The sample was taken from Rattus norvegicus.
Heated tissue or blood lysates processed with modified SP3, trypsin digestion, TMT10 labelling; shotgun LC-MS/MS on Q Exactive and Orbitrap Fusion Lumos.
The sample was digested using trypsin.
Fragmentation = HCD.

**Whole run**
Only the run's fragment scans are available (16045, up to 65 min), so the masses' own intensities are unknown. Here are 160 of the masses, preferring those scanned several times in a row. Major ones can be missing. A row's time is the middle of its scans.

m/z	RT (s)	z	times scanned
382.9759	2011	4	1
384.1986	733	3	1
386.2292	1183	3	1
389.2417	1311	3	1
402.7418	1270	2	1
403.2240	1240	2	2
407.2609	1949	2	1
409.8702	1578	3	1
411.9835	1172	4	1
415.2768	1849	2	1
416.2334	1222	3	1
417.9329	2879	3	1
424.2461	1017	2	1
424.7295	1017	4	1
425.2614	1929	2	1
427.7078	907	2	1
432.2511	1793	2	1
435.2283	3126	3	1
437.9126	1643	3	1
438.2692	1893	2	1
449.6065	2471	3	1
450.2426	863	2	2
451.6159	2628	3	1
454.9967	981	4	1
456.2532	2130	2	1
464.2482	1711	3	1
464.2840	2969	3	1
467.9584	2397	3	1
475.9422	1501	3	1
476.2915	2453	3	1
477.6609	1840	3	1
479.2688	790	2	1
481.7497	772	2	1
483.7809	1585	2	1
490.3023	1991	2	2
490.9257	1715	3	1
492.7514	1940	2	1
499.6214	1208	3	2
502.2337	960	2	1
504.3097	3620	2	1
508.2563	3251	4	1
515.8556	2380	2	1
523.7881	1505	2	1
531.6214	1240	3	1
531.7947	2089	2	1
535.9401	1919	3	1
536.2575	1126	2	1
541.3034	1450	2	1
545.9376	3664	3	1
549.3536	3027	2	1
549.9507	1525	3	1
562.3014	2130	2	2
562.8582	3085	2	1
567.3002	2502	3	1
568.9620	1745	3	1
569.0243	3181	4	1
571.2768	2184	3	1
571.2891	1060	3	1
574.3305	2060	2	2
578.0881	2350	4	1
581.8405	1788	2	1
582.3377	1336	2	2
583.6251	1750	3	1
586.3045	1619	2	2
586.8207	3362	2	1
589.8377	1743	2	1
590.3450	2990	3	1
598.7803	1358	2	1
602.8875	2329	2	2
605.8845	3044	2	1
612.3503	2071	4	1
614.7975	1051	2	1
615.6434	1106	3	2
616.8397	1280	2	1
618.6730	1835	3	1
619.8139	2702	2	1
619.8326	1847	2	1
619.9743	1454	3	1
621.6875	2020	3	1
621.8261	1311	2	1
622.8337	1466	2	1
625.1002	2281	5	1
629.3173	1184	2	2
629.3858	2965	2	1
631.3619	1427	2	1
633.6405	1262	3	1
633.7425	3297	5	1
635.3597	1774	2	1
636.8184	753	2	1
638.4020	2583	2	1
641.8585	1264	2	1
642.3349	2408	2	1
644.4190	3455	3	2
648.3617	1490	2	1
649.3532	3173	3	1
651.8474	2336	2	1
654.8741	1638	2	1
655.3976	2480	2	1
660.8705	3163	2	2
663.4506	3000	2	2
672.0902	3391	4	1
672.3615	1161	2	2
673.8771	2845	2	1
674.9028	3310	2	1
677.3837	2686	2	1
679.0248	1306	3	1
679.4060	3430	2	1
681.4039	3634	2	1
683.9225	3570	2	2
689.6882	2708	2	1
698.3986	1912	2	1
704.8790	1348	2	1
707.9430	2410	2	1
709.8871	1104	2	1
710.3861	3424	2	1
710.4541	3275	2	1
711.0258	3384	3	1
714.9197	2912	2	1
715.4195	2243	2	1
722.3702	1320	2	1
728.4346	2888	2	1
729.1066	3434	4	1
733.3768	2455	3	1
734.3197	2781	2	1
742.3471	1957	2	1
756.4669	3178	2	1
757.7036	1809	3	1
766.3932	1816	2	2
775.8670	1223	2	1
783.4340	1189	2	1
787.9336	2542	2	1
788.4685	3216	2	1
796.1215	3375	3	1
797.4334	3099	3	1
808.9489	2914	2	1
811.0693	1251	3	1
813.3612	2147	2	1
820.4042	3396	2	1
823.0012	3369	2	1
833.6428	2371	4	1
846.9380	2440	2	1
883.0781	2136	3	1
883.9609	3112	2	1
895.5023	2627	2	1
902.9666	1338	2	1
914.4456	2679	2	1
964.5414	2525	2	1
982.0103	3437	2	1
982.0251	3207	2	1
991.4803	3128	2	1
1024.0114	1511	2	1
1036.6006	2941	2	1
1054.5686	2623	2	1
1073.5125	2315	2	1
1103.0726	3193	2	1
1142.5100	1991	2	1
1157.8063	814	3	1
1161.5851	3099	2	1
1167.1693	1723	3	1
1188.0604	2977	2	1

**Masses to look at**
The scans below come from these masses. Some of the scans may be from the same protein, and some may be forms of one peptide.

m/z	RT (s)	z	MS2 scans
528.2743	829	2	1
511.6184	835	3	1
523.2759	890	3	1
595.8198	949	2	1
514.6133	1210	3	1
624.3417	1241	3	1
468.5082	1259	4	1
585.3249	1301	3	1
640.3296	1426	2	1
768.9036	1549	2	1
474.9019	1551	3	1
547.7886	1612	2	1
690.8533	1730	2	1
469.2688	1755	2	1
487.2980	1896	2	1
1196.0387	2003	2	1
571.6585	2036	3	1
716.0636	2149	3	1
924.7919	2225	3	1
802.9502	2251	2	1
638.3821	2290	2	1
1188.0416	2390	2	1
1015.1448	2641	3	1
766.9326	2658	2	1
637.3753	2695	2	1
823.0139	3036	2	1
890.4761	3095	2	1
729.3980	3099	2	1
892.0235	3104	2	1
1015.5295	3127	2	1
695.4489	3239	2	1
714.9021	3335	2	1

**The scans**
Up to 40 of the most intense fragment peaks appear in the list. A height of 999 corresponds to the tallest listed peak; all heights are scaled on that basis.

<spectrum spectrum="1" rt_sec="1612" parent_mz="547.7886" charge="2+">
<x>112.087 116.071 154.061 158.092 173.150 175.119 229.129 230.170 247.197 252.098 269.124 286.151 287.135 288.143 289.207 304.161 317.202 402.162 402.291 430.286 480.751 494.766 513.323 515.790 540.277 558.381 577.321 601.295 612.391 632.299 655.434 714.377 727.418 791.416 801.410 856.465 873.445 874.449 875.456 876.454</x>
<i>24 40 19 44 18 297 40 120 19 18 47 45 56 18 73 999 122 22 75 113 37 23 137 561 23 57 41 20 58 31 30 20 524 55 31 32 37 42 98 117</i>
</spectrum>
Peak identities:
175.119  y1
304.161  y2
317.202  b1
430.286  b2
577.321  b3
791.416  b5
158.092  y1-NH3
286.151  y2-H2O
287.135  y2-NH3
402.162  y3-NH3
601.295  y5-CH4SO
714.377  y6-CH4SO
513.323  b3-CH4SO
612.391  b4-CH4SO
727.418  b5-CH4SO
856.465  b6-CH4SO
289.207  a1
402.291  a2
515.790  precursor-CH4SO++
112.087  immonium R-NH3
230.170  cleaved tag
Candidate sequences:
* (tmt)-SLM(ox)VDER	0.99
Protein: Amyloid beta A4 precursor protein-binding family B member 1-interacting protein (Apbb1ip, A0ABK0L790)

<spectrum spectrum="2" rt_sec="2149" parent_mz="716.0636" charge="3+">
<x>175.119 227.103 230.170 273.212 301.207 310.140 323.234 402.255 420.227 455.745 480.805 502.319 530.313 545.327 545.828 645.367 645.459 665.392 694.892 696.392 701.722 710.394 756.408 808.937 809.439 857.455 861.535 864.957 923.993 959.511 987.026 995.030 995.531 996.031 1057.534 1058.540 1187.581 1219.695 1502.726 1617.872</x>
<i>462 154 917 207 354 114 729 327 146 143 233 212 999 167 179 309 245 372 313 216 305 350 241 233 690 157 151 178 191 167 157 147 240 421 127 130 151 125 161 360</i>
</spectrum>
Peak identities:
175.119  y1
645.459  y3
323.234  y3++
861.535  y5
480.805  y6++
545.327  y7++
645.367  y9++
808.937  y12++
301.207  b1
402.255  b2
530.313  b3
756.408  b5
857.455  b6
1057.534  b8
273.212  a1
502.319  a3
710.394  precursor-NH3+++
227.103  internal-PE
230.170  cleaved tag
545.828  y7++ M+1
1058.540  b8 M+1
Candidate sequences:
* (tmt)-ATQPETAEEVTDLK(tmt)R	0.99
Protein: Shootin-1 (Shtn1, A0MZ67)

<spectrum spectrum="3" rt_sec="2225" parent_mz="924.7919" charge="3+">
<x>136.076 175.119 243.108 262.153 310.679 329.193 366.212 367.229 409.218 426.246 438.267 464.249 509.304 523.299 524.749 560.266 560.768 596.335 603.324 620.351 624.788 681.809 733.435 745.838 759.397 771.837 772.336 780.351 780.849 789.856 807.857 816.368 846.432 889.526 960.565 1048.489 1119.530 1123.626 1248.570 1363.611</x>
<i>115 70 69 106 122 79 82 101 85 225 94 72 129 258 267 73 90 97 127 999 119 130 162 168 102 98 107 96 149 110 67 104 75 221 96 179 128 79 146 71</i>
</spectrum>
Peak identities:
175.119  y1
329.193  y3
426.246  y4
523.299  y5
262.153  y5++
620.351  y6
310.679  y6++
733.435  y7
889.526  y9
960.565  y10
1123.626  y11
367.229  b1
438.267  b2
509.304  b3
596.335  b4
759.397  b5
846.432  b6
1048.489  b8
524.749  b8++
1119.530  b9
560.266  b9++
1248.570  b10
624.788  b10++
681.809  b11++
745.838  b12++
409.218  y4-NH3
603.324  y6-NH3
780.351  b13-H2O++
780.849  b13-NH3++
243.108  internal-NQ
136.076  immonium Y
560.768  b9++ M+1
Candidate sequences:
* (tmt)-HAASYSSDAENQSAYAGVIPPPPGR via the M+1 peak	0.99
Protein: RALBP1 associated Eps domain containing 1 (Reps1, A0ABK0LDV5)

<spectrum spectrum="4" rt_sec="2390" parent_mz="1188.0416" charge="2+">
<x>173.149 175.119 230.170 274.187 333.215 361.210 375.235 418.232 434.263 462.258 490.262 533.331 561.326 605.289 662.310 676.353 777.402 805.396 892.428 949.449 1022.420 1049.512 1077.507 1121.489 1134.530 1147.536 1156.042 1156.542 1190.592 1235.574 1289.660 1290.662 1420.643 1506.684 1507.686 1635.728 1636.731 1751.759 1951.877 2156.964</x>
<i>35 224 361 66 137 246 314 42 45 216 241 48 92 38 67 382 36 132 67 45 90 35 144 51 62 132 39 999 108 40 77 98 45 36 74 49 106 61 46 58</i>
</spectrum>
Peak identities:
175.119  y1
274.187  y2
375.235  y3
490.262  y4
605.289  y5
361.210  b1
462.258  b2
561.326  b3
676.353  b4
805.396  b5
892.428  b6
949.449  b7
1077.507  b8
1190.592  b9
1289.660  b10
1022.420  y9-CH4SO
1121.489  y10-CH4SO
1506.684  y14-CH4SO
1635.728  y15-CH4SO
333.215  a1
434.263  a2
533.331  a3
777.402  a5
1049.512  a8
1156.042  precursor-CH4SO++
230.170  cleaved tag
1290.662  b10 M+1
Candidate sequences:
* (tmt)-MTVDESGQLVSC(cam)SM(ox)DDTVR	0.99
Protein: WD repeat-containing protein 1 (Wdr1, Q5RKI0)

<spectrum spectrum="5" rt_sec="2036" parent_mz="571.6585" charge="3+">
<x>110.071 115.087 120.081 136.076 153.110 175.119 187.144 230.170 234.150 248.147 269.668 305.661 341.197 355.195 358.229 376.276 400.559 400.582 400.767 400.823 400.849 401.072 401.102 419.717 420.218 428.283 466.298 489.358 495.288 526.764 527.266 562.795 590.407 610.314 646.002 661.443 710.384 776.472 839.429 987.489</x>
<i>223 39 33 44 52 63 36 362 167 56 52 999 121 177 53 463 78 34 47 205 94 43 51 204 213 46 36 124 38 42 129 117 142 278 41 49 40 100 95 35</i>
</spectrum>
Peak identities:
376.276  y1
489.358  y2
590.407  y3
661.443  y4
776.472  y5
358.229  b1
495.288  b2
248.147  b2++
610.314  b3
305.661  b3++
355.195  b4++
419.717  b5++
526.764  b7++
110.071  immonium H
230.170  cleaved tag
420.218  b5++ M+1
Candidate sequences:
* (tmt)-QHDVEVDATLK(tmt)	0.99
Protein: Collagen alpha-1(II) chain (Col2a1, P05539)

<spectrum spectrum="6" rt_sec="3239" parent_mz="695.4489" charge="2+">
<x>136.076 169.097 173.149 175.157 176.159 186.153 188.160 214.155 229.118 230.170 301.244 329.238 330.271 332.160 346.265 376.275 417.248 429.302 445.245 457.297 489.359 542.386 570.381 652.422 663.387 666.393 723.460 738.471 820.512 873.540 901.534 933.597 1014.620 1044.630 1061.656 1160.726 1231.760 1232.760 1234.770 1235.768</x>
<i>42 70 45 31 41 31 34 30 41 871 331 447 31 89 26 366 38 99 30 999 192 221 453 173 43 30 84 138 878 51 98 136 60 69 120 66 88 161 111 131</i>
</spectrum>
Peak identities:
376.275  y1
489.359  y2
652.422  y3
723.460  y4
820.512  y5
933.597  y6
1061.656  y7
329.238  b1
457.297  b2
570.381  b3
738.471  b5
901.534  b6
1014.620  b7
1044.630  y7-NH3
301.244  a1
429.302  a2
542.386  a3
873.540  a6
169.097  internal-PA
332.160  internal-PAY
445.245  internal-LPAY
136.076  immonium Y
230.170  cleaved tag
Candidate sequences:
* (tmt)-VQLPAYLK(tmt)	0.99
Protein: CDGSH iron-sulfur domain-containing protein 2 (Cisd2, A0ABK0LB68)

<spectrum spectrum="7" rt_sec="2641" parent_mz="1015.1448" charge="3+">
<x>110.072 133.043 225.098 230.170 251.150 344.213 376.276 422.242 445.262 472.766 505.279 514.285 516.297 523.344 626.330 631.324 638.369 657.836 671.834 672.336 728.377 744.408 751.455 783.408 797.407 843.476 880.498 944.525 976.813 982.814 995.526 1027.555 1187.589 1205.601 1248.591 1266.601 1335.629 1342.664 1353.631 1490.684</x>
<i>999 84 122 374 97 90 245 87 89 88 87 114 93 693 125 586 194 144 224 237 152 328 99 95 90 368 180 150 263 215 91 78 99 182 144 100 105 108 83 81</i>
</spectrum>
Peak identities:
376.276  y1
523.344  y2
638.369  y3
751.455  y4
880.498  y5
995.526  y6
344.213  b1
445.262  b2
516.297  b3
631.324  b4
744.408  b5
843.476  b6
944.525  b7
1205.601  b9
1342.664  b10
671.834  b10++
728.377  b11++
1266.601  y9-H3PO4
1353.631  y10-H3PO4
1490.684  y11-H3PO4
1027.555  b8-H2O
1187.589  b9-H2O
225.098  internal-HS
251.150  internal-HI
110.072  immonium H
133.043  immonium C(cam)
230.170  cleaved tag
672.336  b10++ M+1
Candidate sequences:
* (tmt)-NTADLVTTC(cam)HIHSSS(ph)DDEIDFK(tmt)	0.50
* (tmt)-NTADLVTTC(cam)HIHSS(ph)SDDEIDFK(tmt)	0.40
* (tmt)-NTADLVTTC(cam)HIHS(ph)SSDDEIDFK(tmt)	0.05
Protein: Protein phosphatase 6, regulatory subunit 3 (Ppp6r3, A0ABK0LZ23)

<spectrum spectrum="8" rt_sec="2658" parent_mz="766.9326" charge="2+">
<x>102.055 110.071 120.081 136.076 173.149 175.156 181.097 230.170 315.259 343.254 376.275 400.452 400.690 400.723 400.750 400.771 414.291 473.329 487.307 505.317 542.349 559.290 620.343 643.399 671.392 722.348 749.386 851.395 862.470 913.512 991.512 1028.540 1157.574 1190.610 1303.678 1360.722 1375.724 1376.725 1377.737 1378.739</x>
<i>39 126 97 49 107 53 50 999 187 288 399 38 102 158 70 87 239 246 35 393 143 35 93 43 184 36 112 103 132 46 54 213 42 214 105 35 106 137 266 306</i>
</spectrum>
Peak identities:
376.275  y1
505.317  y2
620.343  y3
749.386  y4
862.470  y5
991.512  y6
1190.610  y8
343.254  b1
414.291  b2
542.349  b3
671.392  b4
913.512  b6
1028.540  b7
487.307  y2-H2O
315.259  a1
643.399  a4
102.055  immonium E
230.170  cleaved tag
Candidate sequences:
* (tmt)-LAQELEDEK(tmt)	0.99
Protein: Phosphoacetylglucosamine mutase (Pgm3, A6I1U8)

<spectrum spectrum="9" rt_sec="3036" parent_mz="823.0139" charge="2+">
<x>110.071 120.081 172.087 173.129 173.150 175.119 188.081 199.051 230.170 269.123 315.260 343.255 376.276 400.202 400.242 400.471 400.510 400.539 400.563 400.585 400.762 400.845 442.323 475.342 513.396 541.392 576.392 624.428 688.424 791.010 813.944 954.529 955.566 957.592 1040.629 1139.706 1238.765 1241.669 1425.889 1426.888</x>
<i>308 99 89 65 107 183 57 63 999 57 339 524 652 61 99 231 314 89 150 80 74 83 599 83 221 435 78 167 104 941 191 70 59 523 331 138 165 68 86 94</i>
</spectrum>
Peak identities:
376.276  y1
475.342  y2
576.392  y3
957.592  y8
343.255  b1
442.323  b2
541.392  b3
688.424  b4
1040.629  y9-CH4SO
1139.706  y10-CH4SO
1238.765  y11-CH4SO
624.428  b4-CH4SO
315.260  a1
513.396  a3
791.010  precursor-CH4SO++
269.123  internal-PGGG
230.170  cleaved tag
Candidate sequences:
* (tmt)-IVVM(ox)PGGGITVK(tmt)	0.99
Protein: Copper homeostasis protein cutC homolog (Cutc, A6JHD8)

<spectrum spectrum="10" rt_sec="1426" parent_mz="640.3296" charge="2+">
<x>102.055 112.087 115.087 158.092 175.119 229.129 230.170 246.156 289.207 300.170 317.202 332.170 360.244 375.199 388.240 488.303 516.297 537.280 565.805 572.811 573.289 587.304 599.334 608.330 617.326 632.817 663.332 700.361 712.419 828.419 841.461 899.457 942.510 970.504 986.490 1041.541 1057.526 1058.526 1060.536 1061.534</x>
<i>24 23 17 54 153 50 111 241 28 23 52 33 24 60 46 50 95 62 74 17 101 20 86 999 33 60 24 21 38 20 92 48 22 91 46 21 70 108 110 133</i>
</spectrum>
Peak identities:
175.119  y1
246.156  y2
375.199  y3
617.326  y5
317.202  b1
388.240  b2
516.297  b3
663.332  b4
158.092  y1-NH3
229.129  y2-NH3
700.361  y6-CH4SO
828.419  y7-CH4SO
899.457  y8-CH4SO
599.334  b4-CH4SO
712.419  b5-CH4SO
841.461  b6-CH4SO
970.504  b7-CH4SO
1041.541  b8-CH4SO
289.207  a1
360.244  a2
488.303  a3
608.330  precursor-CH4SO++
102.055  immonium E
112.087  immonium R-NH3
230.170  cleaved tag
Candidate sequences:
* (tmt)-SAQM(ox)LEEAR	0.99
Protein: ELKS/Rab6-interacting/CAST family member 1 (Erc1, Q811U3)

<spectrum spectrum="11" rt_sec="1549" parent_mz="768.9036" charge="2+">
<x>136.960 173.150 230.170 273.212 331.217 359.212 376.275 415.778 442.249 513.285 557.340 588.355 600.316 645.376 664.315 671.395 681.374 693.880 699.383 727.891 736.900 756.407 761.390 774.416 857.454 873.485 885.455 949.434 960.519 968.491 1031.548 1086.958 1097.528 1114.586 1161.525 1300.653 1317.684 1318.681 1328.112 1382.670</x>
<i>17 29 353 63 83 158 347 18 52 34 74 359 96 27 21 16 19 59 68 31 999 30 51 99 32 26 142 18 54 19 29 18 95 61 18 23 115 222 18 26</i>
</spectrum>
Peak identities:
376.275  y1
588.355  y3
774.416  y5
873.485  y6
960.519  y7
1031.548  y8
359.212  b1
664.315  b4
1161.525  b9
699.383  y4-H2O
756.407  y5-H2O
1114.586  y9-CH4SO
442.249  b2-CH4SO
513.285  b3-CH4SO
600.316  b4-CH4SO
1097.528  b9-CH4SO
331.217  a1
736.900  precursor-CH4SO++
230.170  cleaved tag
Candidate sequences:
* (tmt)-EM(ox)ASVGEPDK(tmt)	0.99
Protein: F-actin monooxygenase (Mical3, A0ABK0L0V3)

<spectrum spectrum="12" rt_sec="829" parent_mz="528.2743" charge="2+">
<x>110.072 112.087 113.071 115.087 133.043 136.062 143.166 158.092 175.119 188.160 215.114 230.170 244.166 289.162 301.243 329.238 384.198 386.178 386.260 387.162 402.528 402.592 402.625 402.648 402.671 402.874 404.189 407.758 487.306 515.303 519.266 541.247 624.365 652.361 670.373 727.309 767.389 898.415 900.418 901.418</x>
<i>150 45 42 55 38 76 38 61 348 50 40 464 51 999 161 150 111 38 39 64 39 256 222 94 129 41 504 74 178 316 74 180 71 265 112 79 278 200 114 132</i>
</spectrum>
Peak identities:
175.119  y1
289.162  y3
404.189  y4
541.247  y5
727.309  y7
329.238  b1
386.260  b2
515.303  b3
652.361  b4
767.389  b5
384.198  b5++
158.092  y1-NH3
215.114  y2-NH3
386.178  y4-H2O
387.162  y4-NH3
301.243  a1
487.306  a3
624.365  a4
519.266  precursor-H2O++
110.072  immonium H
112.087  immonium R-NH3
230.170  cleaved tag
Candidate sequences:
* (tmt)-VGEHN(deam)GGR	0.99
Protein: protein disulfide-isomerase (Txndc5, A0ABK0M279)

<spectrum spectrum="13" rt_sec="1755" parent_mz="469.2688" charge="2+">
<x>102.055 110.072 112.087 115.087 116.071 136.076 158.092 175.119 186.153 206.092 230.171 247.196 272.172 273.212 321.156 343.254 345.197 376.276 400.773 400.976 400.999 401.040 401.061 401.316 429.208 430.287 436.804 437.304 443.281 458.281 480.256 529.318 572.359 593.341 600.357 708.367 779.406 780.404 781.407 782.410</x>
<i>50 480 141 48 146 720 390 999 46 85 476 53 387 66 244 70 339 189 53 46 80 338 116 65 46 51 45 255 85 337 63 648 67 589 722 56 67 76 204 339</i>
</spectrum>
Peak identities: nothing assigned
Candidate sequences: unassigned

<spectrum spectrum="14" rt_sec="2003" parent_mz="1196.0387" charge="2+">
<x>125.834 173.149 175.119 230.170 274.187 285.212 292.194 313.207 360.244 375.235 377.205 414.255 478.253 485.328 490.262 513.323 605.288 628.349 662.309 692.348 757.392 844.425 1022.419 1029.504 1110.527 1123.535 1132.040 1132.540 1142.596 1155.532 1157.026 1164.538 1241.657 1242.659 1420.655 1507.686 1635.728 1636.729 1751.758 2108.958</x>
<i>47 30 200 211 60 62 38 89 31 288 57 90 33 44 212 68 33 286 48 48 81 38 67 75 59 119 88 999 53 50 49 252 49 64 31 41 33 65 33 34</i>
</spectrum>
Compared with scan 4, this peptide measures about 15.99 Da heavier. Recurring here: that scan's y1, y2, y3, y4 and y5. Moved by the same mass: that scan's b1 to 377.205, b2 to 478.253, b4 to 692.348.
Peak identities:
175.119  y1
274.187  y2
375.235  y3
490.262  y4
605.288  y5
377.205  b1
478.253  b2
692.348  b4
1022.419  y9-CH4SO
1635.728  y15-CH4SO
414.255  b2-CH4SO
513.323  b3-CH4SO
628.349  b4-CH4SO
757.392  b5-CH4SO
844.425  b6-CH4SO
1029.504  b8-CH4SO
1241.657  b10-CH4SO
230.170  cleaved tag
1242.659  b10-CH4SO M+1
1636.729  y15-CH4SO M+1
Candidate sequences:
* (tmt)-M(ox)TVDESGQLVSC(cam)SM(ox)DDTVR	0.90
Protein: WD repeat-containing protein 1 (Wdr1, Q5RKI0)

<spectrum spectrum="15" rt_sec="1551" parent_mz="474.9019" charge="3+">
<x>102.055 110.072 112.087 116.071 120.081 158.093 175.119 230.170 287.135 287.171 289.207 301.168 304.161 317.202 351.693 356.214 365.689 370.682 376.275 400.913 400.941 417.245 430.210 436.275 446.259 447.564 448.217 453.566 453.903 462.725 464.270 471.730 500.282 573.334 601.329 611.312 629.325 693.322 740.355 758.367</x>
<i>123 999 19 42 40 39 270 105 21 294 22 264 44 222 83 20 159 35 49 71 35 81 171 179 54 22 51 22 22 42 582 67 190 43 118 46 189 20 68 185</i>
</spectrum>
Peak identities:
175.119  y1
304.161  y2
417.245  y3
693.322  y5
317.202  b1
464.270  b2
601.329  b3
301.168  b3++
365.689  b4++
430.210  b5++
158.093  y1-NH3
287.135  y2-NH3
500.282  y4-CH4SO
629.325  y5-CH4SO
758.367  y6-CH4SO
446.259  b2-H2O
289.207  a1
436.275  a2
573.334  a3
453.566  precursor-CH4SO+++
102.055  immonium E
110.072  immonium H
112.087  immonium R-NH3
120.081  immonium F
230.170  cleaved tag
453.903  precursor-CH4SO+++ M+1
Candidate sequences:
* (tmt)-SFHEEM(ox)LER	0.99
Protein: eIF-2-alpha kinase GCN2 (Eif2ak4, D4A7V9)

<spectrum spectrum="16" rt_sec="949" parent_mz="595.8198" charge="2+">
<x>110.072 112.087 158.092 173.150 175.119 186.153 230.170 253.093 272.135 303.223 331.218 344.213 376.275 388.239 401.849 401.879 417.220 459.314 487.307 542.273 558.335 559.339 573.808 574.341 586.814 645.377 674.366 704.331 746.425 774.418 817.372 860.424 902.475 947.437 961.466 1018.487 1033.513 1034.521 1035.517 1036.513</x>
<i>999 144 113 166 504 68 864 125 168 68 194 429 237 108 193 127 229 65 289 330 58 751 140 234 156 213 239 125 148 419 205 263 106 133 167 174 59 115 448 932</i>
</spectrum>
Peak identities:
175.119  y1
417.220  y3
704.331  y6
860.424  y8
331.218  b1
388.239  b2
487.307  b3
574.341  b4
645.377  b5
774.418  b6
902.475  b7
158.092  y1-NH3
272.135  y2-NH3
303.223  a1
459.314  a3
746.425  a6
586.814  precursor-H2O++
112.087  immonium R-NH3
230.170  cleaved tag
Candidate sequences:
* (tmt)-TGVSAEQNR	0.99
Protein: Ribosome binding factor A (Rbfa, D3ZT82)

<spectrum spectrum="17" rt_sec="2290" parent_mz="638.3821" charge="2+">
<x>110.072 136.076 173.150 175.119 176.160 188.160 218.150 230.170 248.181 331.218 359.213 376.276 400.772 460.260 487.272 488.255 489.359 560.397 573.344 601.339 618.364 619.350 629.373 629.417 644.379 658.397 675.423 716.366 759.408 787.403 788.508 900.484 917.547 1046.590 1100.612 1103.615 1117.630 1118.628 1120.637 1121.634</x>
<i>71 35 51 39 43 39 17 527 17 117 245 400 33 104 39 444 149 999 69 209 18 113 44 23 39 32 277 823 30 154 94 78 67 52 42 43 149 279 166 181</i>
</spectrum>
Peak identities:
376.276  y1
489.359  y2
560.397  y3
675.423  y4
788.508  y5
917.547  y6
359.213  b1
488.255  b2
601.339  b3
716.366  b4
787.403  b5
900.484  b6
658.397  y4-NH3
331.218  a1
460.260  a2
573.344  a3
759.408  a5
629.373  precursor-H2O++
230.170  cleaved tag
Candidate sequences:
* (tmt)-EELDALK(tmt)	0.99
Protein: Structural maintenance of chromosomes protein (Smc2, D4A5Q2)

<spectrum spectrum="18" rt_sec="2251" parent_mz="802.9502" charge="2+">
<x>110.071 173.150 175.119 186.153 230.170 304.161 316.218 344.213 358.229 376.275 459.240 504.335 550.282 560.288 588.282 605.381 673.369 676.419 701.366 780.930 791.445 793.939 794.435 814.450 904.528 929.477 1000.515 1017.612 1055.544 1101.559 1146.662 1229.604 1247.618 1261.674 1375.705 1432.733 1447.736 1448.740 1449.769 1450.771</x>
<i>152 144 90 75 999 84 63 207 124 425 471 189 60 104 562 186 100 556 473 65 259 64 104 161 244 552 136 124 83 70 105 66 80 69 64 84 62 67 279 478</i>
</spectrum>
Peak identities:
376.275  y1
504.335  y2
605.381  y3
676.419  y4
791.445  y5
904.528  y6
1017.612  y7
1146.662  y8
1261.674  y9
344.213  b1
459.240  b2
588.282  b3
701.366  b4
814.450  b5
929.477  b6
1000.515  b7
1101.559  b8
316.218  a1
560.288  a3
673.369  a4
793.939  precursor-H2O++
794.435  precursor-NH3++
230.170  cleaved tag
Candidate sequences:
* (tmt)-NDEIIDATQK(tmt)	0.99
Protein: [histone H3]-lysine(36) N-trimethyltransferase (Setd2, A0A8I6AUV5)

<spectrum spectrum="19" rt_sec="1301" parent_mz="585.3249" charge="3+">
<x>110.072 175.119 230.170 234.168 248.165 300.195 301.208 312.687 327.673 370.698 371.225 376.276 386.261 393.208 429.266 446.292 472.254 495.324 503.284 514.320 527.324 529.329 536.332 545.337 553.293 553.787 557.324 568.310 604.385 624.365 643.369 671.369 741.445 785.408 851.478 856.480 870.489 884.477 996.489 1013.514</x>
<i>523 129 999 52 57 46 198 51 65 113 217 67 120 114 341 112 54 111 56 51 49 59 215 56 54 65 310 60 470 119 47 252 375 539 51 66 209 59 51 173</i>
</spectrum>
Peak identities:
604.385  y3
741.445  y4
371.225  y4++
870.489  y5
301.208  b1
429.266  b2
557.324  b3
671.369  b4
785.408  b5
884.477  b6
1013.514  b7
996.489  b7-NH3
529.329  a3
643.369  a4
856.480  a6
495.324  internal-HK(tmt)
624.365  internal-EHK(tmt)
110.072  immonium H
230.170  cleaved tag
Candidate sequences:
* (tmt)-AQQNNVEHK(tmt)VE	0.99
Protein: Small ribosomal subunit protein eS7 (Rps7, P62083)

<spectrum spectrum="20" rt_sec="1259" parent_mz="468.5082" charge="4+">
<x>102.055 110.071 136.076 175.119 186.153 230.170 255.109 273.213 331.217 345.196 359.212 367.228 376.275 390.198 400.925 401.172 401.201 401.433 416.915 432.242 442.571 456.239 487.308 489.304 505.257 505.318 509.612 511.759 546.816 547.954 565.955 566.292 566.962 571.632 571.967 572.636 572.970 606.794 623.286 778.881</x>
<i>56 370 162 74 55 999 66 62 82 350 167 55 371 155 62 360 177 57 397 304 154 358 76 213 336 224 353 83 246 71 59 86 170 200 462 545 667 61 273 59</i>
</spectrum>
Peak identities:
376.275  y1
505.318  y2
489.304  y4++
546.816  y5++
416.915  y6+++
509.612  y8+++
345.196  b1
623.286  b3
390.198  b4++
456.239  b7+++
487.308  y2-H2O
102.055  immonium E
136.076  immonium Y
230.170  cleaved tag
Candidate sequences:
* (tmt)-DYDRDK(tmt)DEK(tmt)	0.99
Protein: Reticulocalbin-1 (Rcn1, D3ZUB0)

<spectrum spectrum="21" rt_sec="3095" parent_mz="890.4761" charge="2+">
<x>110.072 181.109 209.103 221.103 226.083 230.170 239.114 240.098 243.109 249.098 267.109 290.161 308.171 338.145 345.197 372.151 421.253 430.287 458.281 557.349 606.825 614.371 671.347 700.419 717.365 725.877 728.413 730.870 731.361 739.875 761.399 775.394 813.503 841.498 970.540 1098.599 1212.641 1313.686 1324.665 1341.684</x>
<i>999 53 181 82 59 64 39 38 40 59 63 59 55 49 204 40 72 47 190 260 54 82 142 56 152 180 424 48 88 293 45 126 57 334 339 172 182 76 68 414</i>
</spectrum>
Peak identities:
345.197  b1
458.281  b2
557.349  b3
614.371  b4
728.413  b5
841.498  b6
970.540  b7
1098.599  b8
1212.641  b9
1341.684  b10
739.875  b11++
775.394  b12++
421.253  y4-H2O
1324.665  b10-NH3
730.870  b11-H2O++
731.361  b11-NH3++
430.287  a2
700.419  a5
813.503  a6
1313.686  a10
181.109  internal-HA-CO
209.103  internal-HA
239.114  internal-EH-CO
243.109  internal-QN
249.098  internal-EH-H2O
267.109  internal-EH
308.171  internal-HAV
338.145  internal-EHA
372.151  internal-EQN
110.072  immonium H
230.170  cleaved tag
Candidate sequences:
* (tmt)-DLVGNIEQNEHAVI	0.99
Protein: Macrophage mannose receptor 1 (Mrc1, D3ZD31)

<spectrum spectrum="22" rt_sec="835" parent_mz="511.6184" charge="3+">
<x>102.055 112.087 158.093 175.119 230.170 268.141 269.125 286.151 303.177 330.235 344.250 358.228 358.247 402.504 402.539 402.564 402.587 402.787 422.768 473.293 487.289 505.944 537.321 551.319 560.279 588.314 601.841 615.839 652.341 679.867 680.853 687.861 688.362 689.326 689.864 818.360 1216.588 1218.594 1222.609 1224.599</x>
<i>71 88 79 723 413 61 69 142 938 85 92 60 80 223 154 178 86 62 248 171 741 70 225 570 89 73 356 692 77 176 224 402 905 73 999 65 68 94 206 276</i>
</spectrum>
Peak identities:
175.119  y1
303.177  y2
560.279  y4
689.326  y5
818.360  y6
588.314  y7++
358.228  b1
358.247  b2++
422.768  b3++
487.289  b4++
551.319  b5++
615.839  b6++
679.867  b7++
158.093  y1-NH3
286.151  y2-NH3
330.235  a1
505.944  precursor-NH3+++
102.055  immonium E
112.087  immonium R-NH3
230.170  cleaved tag
Candidate sequences:
* (tmt)-QK(tmt)EEQEQR	0.99
Protein: eIF-2-alpha kinase GCN2 (Eif2ak4, D4A7V9)

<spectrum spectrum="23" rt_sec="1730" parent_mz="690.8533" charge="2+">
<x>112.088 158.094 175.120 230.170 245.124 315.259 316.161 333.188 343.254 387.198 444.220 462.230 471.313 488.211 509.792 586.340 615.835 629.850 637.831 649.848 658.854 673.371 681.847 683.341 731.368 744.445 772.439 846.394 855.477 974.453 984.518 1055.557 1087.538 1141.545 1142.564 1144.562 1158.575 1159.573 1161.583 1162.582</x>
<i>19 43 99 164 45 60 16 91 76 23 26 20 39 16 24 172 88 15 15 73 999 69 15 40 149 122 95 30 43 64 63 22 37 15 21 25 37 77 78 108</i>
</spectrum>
Peak identities:
175.120  y1
333.188  y3
462.230  y4
343.254  b1
471.313  b2
586.340  b3
673.371  b4
772.439  b5
158.094  y1-NH3
245.124  y2-NH3
316.161  y3-NH3
444.220  y4-H2O
731.368  y7-CH4SO
846.394  y8-CH4SO
974.453  y9-CH4SO
855.477  b6-CH4SO
984.518  b7-CH4SO
1055.557  b8-CH4SO
315.259  a1
744.445  a5
658.854  precursor-CH4SO++
681.847  precursor-H2O++
112.088  immonium R-NH3
230.170  cleaved tag
Candidate sequences:
* (tmt)-LQDSVM(ox)EASR	0.99
Protein: RAD21 homolog (S. pombe) (Rad21, A0A8I6ANZ0)

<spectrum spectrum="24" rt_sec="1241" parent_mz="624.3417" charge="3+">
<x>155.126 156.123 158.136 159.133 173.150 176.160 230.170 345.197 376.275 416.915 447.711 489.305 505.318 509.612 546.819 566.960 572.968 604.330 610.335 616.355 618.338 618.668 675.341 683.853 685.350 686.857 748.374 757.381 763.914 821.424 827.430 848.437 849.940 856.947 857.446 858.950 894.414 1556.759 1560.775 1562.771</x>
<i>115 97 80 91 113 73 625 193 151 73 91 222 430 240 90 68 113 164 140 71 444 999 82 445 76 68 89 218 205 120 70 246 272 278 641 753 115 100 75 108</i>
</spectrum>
The same neutral mass as scan 20, in a different charge state and at about the same time. Shared peaks include that scan's b1, y1, y2, y4++, y5++, y6+++ and y8+++.
Peak identities:
376.275  y1
505.318  y2
489.305  y4++
546.819  y5++
416.915  y6+++
763.914  y8++
509.612  y8+++
345.197  b1
894.414  b5
447.711  b5++
683.853  b7++
748.374  b8++
616.355  y6-NH3++
675.341  b7-NH3++
618.338  precursor-H2O+++
618.668  precursor-NH3+++
230.170  cleaved tag
Candidate sequences:
* (tmt)-DYDRDK(tmt)DEK(tmt)	0.99
Protein: Reticulocalbin-1 (Rcn1, D3ZUB0)

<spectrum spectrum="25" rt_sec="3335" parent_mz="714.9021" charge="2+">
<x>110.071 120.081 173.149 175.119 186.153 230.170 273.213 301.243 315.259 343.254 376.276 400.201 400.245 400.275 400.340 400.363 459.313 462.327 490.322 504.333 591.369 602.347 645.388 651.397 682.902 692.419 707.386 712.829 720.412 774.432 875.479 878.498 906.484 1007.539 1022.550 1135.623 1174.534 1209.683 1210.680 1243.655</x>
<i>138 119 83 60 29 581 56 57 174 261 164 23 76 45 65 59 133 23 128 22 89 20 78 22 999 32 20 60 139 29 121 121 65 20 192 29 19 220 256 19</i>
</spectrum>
Peak identities:
376.276  y1
343.254  b1
490.322  b2
591.369  b3
720.412  b4
906.484  b5
459.313  y2-CH4SO
645.388  y3-CH4SO
774.432  y4-CH4SO
875.479  y5-CH4SO
1022.550  y6-CH4SO
315.259  a1
462.327  a2
692.419  a4
878.498  a5
682.902  precursor-CH4SO++
120.081  immonium F
230.170  cleaved tag
Candidate sequences:
* (tmt)-IFTEWM(ox)K(tmt)	0.99
Protein: Propionate--CoA ligase (Acss2, A0A8I6GJ11)

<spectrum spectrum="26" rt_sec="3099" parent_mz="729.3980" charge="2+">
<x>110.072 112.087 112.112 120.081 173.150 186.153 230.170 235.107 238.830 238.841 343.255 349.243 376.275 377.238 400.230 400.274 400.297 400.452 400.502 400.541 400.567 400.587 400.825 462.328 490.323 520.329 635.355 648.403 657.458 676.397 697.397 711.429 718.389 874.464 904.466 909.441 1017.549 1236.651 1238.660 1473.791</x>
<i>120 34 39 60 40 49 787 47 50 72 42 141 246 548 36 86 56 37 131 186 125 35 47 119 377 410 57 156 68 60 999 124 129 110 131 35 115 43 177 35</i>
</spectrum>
Peak identities:
376.275  y1
520.329  y3
635.355  y4
377.238  b1
490.323  b2
676.397  b3
718.389  y5-CH4SO
904.466  y6-CH4SO
1017.549  y7-CH4SO
874.464  b5-CH4SO
349.243  a1
462.328  a2
648.403  a3
697.397  precursor-CH4SO++
120.081  immonium F
230.170  cleaved tag
Candidate sequences:
* (tmt)-FIWM(ox)DGSK(tmt)	0.99
Protein: Macrophage mannose receptor 1 (Mrc1, D3ZD31)

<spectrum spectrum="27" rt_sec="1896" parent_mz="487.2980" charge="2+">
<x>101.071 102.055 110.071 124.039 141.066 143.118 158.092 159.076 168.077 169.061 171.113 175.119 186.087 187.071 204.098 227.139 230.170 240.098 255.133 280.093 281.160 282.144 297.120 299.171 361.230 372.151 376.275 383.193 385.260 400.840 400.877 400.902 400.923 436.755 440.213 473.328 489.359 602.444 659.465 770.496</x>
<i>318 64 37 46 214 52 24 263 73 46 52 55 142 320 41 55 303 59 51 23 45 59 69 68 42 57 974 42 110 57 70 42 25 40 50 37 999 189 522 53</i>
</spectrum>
Peak identities:
376.275  y1
489.359  y2
602.444  y3
659.465  y4
187.071  b2
372.151  b4
770.496  y5-NH3
169.061  b2-H2O
297.120  b3-H2O
159.076  a2
143.118  internal-GL-CO
158.092  internal-QG-CO
171.113  internal-GL
186.087  internal-QG
299.171  internal-QGL
101.071  immonium Q
102.055  immonium E
230.170  cleaved tag
Candidate sequences:
* GEQGLLK(tmt)	0.99
Protein: Tumor protein D52 (Tpd52, A0ABK0LBP7)

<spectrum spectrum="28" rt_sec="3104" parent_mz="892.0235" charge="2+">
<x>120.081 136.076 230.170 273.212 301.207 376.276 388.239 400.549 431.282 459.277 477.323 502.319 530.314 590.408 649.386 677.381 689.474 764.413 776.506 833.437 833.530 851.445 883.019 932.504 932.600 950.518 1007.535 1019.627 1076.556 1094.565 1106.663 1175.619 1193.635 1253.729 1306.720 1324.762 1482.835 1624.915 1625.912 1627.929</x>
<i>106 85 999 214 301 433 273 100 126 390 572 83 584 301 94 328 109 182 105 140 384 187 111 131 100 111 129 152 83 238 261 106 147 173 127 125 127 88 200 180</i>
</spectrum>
Peak identities:
376.276  y1
477.323  y2
590.408  y3
689.474  y4
776.506  y5
833.530  y6
932.600  y7
1019.627  y8
1106.663  y9
1253.729  y10
1324.762  y11
1482.835  y13
301.207  b1
388.239  b2
459.277  b3
530.314  b4
677.381  b5
764.413  b6
851.445  b7
950.518  b8
1007.535  b9
1094.565  b10
1193.635  b11
1306.720  b12
833.437  b7-H2O
932.504  b8-H2O
1076.556  b10-H2O
1175.619  b11-H2O
273.212  a1
431.282  a3
502.319  a4
649.386  a5
883.019  precursor-H2O++
120.081  immonium F
230.170  cleaved tag
Candidate sequences:
* (tmt)-ASAAFSSVGSVITK(tmt)	0.99
Protein: Tumor protein D52 (Tpd52, A0ABK0LBP7)

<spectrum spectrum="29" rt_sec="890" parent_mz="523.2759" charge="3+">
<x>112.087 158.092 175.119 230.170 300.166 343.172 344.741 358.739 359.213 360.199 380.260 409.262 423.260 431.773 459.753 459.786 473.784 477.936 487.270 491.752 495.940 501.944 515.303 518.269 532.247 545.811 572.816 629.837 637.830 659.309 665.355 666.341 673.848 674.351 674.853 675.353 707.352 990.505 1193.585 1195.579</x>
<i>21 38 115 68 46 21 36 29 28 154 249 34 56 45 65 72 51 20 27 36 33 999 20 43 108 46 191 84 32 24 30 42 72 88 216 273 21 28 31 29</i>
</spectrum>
Peak identities:
175.119  y1
360.199  y3
359.213  b1
358.739  b2++
423.260  b3++
473.784  b4++
158.092  y1-NH3
343.172  y3-NH3
659.309  y6-CH4SO
501.944  precursor-CH4SO+++
112.087  immonium R-NH3
230.170  cleaved tag
Candidate sequences:
* (tmt)-EK(tmt)ETM(ox)DNAR	0.90
Protein: Macrophage mannose receptor 1 (Mrc1, D3ZD31)

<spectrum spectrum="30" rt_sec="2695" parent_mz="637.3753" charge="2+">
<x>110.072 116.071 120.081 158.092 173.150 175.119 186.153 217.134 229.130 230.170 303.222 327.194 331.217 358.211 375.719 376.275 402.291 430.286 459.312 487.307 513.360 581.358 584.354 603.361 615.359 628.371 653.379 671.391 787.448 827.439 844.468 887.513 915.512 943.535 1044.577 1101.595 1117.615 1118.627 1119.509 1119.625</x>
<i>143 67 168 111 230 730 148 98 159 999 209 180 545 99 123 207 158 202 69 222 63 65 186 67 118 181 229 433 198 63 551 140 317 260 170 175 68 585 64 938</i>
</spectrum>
Peak identities:
175.119  y1
603.361  y5
787.448  y7
844.468  y8
943.535  y9
331.217  b1
430.286  b2
487.307  b3
584.354  b4
671.391  b5
915.512  b7
158.092  y1-NH3
229.130  y2-NH3
827.439  y8-NH3
653.379  b5-H2O
303.222  a1
402.291  a2
459.312  a3
887.513  a7
628.371  precursor-H2O++
358.211  internal-PFL
120.081  immonium F
230.170  cleaved tag
Candidate sequences:
* (tmt)-TVGPSPFLAR	0.99
Protein: Endonuclease/exonuclease/phosphatase family domain-containing protein 1 (Eepd1, Q5XI74)

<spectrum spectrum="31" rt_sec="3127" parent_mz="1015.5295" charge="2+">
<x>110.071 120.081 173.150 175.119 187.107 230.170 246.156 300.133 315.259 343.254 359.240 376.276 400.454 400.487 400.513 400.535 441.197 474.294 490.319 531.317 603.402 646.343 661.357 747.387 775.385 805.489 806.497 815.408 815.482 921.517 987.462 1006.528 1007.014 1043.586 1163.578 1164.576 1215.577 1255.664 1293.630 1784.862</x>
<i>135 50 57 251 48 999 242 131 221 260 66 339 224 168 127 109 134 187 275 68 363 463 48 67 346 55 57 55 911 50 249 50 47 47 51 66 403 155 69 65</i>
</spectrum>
Peak identities:
376.276  y1
490.319  y2
603.402  y3
815.482  y5
1043.586  y7
1255.664  y9
343.254  b1
474.294  b2
531.317  b3
646.343  b4
775.385  b5
987.462  b7
1215.577  b9
315.259  a1
747.387  a5
1006.528  precursor-H2O++
1007.014  precursor-NH3++
441.197  internal-PDLD
230.170  cleaved tag
Candidate sequences:
* (tmt)-LMGDEPDLDPDINK(tmt)	0.99
Protein: ubiquitinyl hydrolase 1 (Usp9x, A0A0G2K2C7)

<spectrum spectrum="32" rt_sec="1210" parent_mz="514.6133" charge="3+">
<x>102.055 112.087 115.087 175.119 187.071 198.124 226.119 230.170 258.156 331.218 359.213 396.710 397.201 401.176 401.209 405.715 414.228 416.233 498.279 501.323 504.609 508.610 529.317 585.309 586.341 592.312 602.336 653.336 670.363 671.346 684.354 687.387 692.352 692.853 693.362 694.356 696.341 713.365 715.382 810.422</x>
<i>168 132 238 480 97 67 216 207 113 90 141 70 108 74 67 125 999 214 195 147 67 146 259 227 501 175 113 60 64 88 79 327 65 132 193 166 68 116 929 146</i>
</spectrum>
Peak identities:
175.119  y1
331.218  y2
529.317  y4
414.228  y8++
416.233  b2
586.341  b4
715.382  b5
684.354  b12++
713.365  y7-NH3
810.422  y8-NH3
405.715  y8-NH3++
687.387  a5
508.610  precursor-H2O+++
102.055  immonium E
112.087  immonium R-NH3
230.170  cleaved tag
Candidate sequences:
* (tmt)-GEAVEPSGGTPRR	0.98
Protein: F-actin monooxygenase (Mical3, A0ABK0L0V3)

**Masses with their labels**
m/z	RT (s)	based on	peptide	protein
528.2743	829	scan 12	(tmt)-VGEHN(deam)GGR	Txndc5
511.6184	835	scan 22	(tmt)-QK(tmt)EEQEQR	Eif2ak4
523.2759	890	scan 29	(tmt)-EK(tmt)ETM(ox)DNAR	Mrc1
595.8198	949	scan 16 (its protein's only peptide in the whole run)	(tmt)-TGVSAEQNR	Rbfa (rests on one peptide)
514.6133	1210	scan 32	(tmt)-GEAVEPSGGTPRR	Mical3
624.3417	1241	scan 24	(tmt)-DYDRDK(tmt)DEK(tmt)	Rcn1
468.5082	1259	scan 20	(tmt)-DYDRDK(tmt)DEK(tmt)	Rcn1
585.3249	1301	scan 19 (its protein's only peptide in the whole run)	(tmt)-AQQNNVEHK(tmt)VE	Rps7 (rests on one peptide)
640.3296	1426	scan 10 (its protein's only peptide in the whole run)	(tmt)-SAQM(ox)LEEAR	Erc1 (rests on one peptide)
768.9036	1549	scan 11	(tmt)-EM(ox)ASVGEPDK(tmt)	Mical3
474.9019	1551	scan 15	(tmt)-SFHEEM(ox)LER	Eif2ak4
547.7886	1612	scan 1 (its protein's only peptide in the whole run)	(tmt)-SLM(ox)VDER	Apbb1ip (rests on one peptide)
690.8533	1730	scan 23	(tmt)-LQDSVM(ox)EASR	Rad21
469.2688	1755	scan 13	unassigned	-
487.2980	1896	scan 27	GEQGLLK(tmt)	Tpd52
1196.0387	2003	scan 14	(tmt)-M(ox)TVDESGQLVSC(cam)SM(ox)DDTVR	Wdr1
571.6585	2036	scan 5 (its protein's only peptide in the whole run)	(tmt)-QHDVEVDATLK(tmt)	Col2a1 (rests on one peptide)
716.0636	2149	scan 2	(tmt)-ATQPETAEEVTDLK(tmt)R	Shtn1
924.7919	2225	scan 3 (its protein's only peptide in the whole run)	(tmt)-HAASYSSDAENQSAYAGVIPPPPGR via the M+1 peak	Reps1 (rests on one peptide)
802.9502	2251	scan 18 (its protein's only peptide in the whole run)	(tmt)-NDEIIDATQK(tmt)	Setd2 (rests on one peptide)
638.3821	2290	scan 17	(tmt)-EELDALK(tmt)	Smc2
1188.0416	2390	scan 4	(tmt)-MTVDESGQLVSC(cam)SM(ox)DDTVR	Wdr1
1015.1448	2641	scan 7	(tmt)-NTADLVTTC(cam)HIHSSS(ph)DDEIDFK(tmt) (site uncertain)	Ppp6r3
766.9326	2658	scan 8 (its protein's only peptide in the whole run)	(tmt)-LAQELEDEK(tmt)	Pgm3 (rests on one peptide)
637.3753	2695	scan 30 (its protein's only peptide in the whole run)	(tmt)-TVGPSPFLAR	Eepd1 (rests on one peptide)
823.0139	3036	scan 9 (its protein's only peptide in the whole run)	(tmt)-IVVM(ox)PGGGITVK(tmt)	Cutc (rests on one peptide)
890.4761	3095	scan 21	(tmt)-DLVGNIEQNEHAVI	Mrc1
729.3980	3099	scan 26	(tmt)-FIWM(ox)DGSK(tmt)	Mrc1
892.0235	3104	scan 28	(tmt)-ASAAFSSVGSVITK(tmt)	Tpd52
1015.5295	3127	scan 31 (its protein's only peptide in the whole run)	(tmt)-LMGDEPDLDPDINK(tmt)	Usp9x (rests on one peptide)
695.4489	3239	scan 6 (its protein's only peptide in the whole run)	(tmt)-VQLPAYLK(tmt)	Cisd2 (rests on one peptide)
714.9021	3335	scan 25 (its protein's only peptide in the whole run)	(tmt)-IFTEWM(ox)K(tmt)	Acss2 (rests on one peptide)

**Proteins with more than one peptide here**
- Scans 11 and 32: 2 peptides of F-actin monooxygenase (Mical3, A0ABK0L0V3). These scans cover residues 600-609 and 2020-2032 of its 2163 residues.
- Scans 15 and 22: 2 peptides of eIF-2-alpha kinase GCN2 (Eif2ak4, D4A7V9). These scans cover residues 144-152 and 166-173 of its 1649 residues.
- Scans 21, 26 and 29: 3 peptides of Macrophage mannose receptor 1 (Mrc1, D3ZD31). These scans cover residues 824-832, 879-886 and 1450-1463 of its 1463 residues.
- Scans 27 and 28: 2 peptides of Tumor protein D52 (Tpd52, A0ABK0LBP7). These scans cover residues 142-148 and 248-261 of its 346 residues.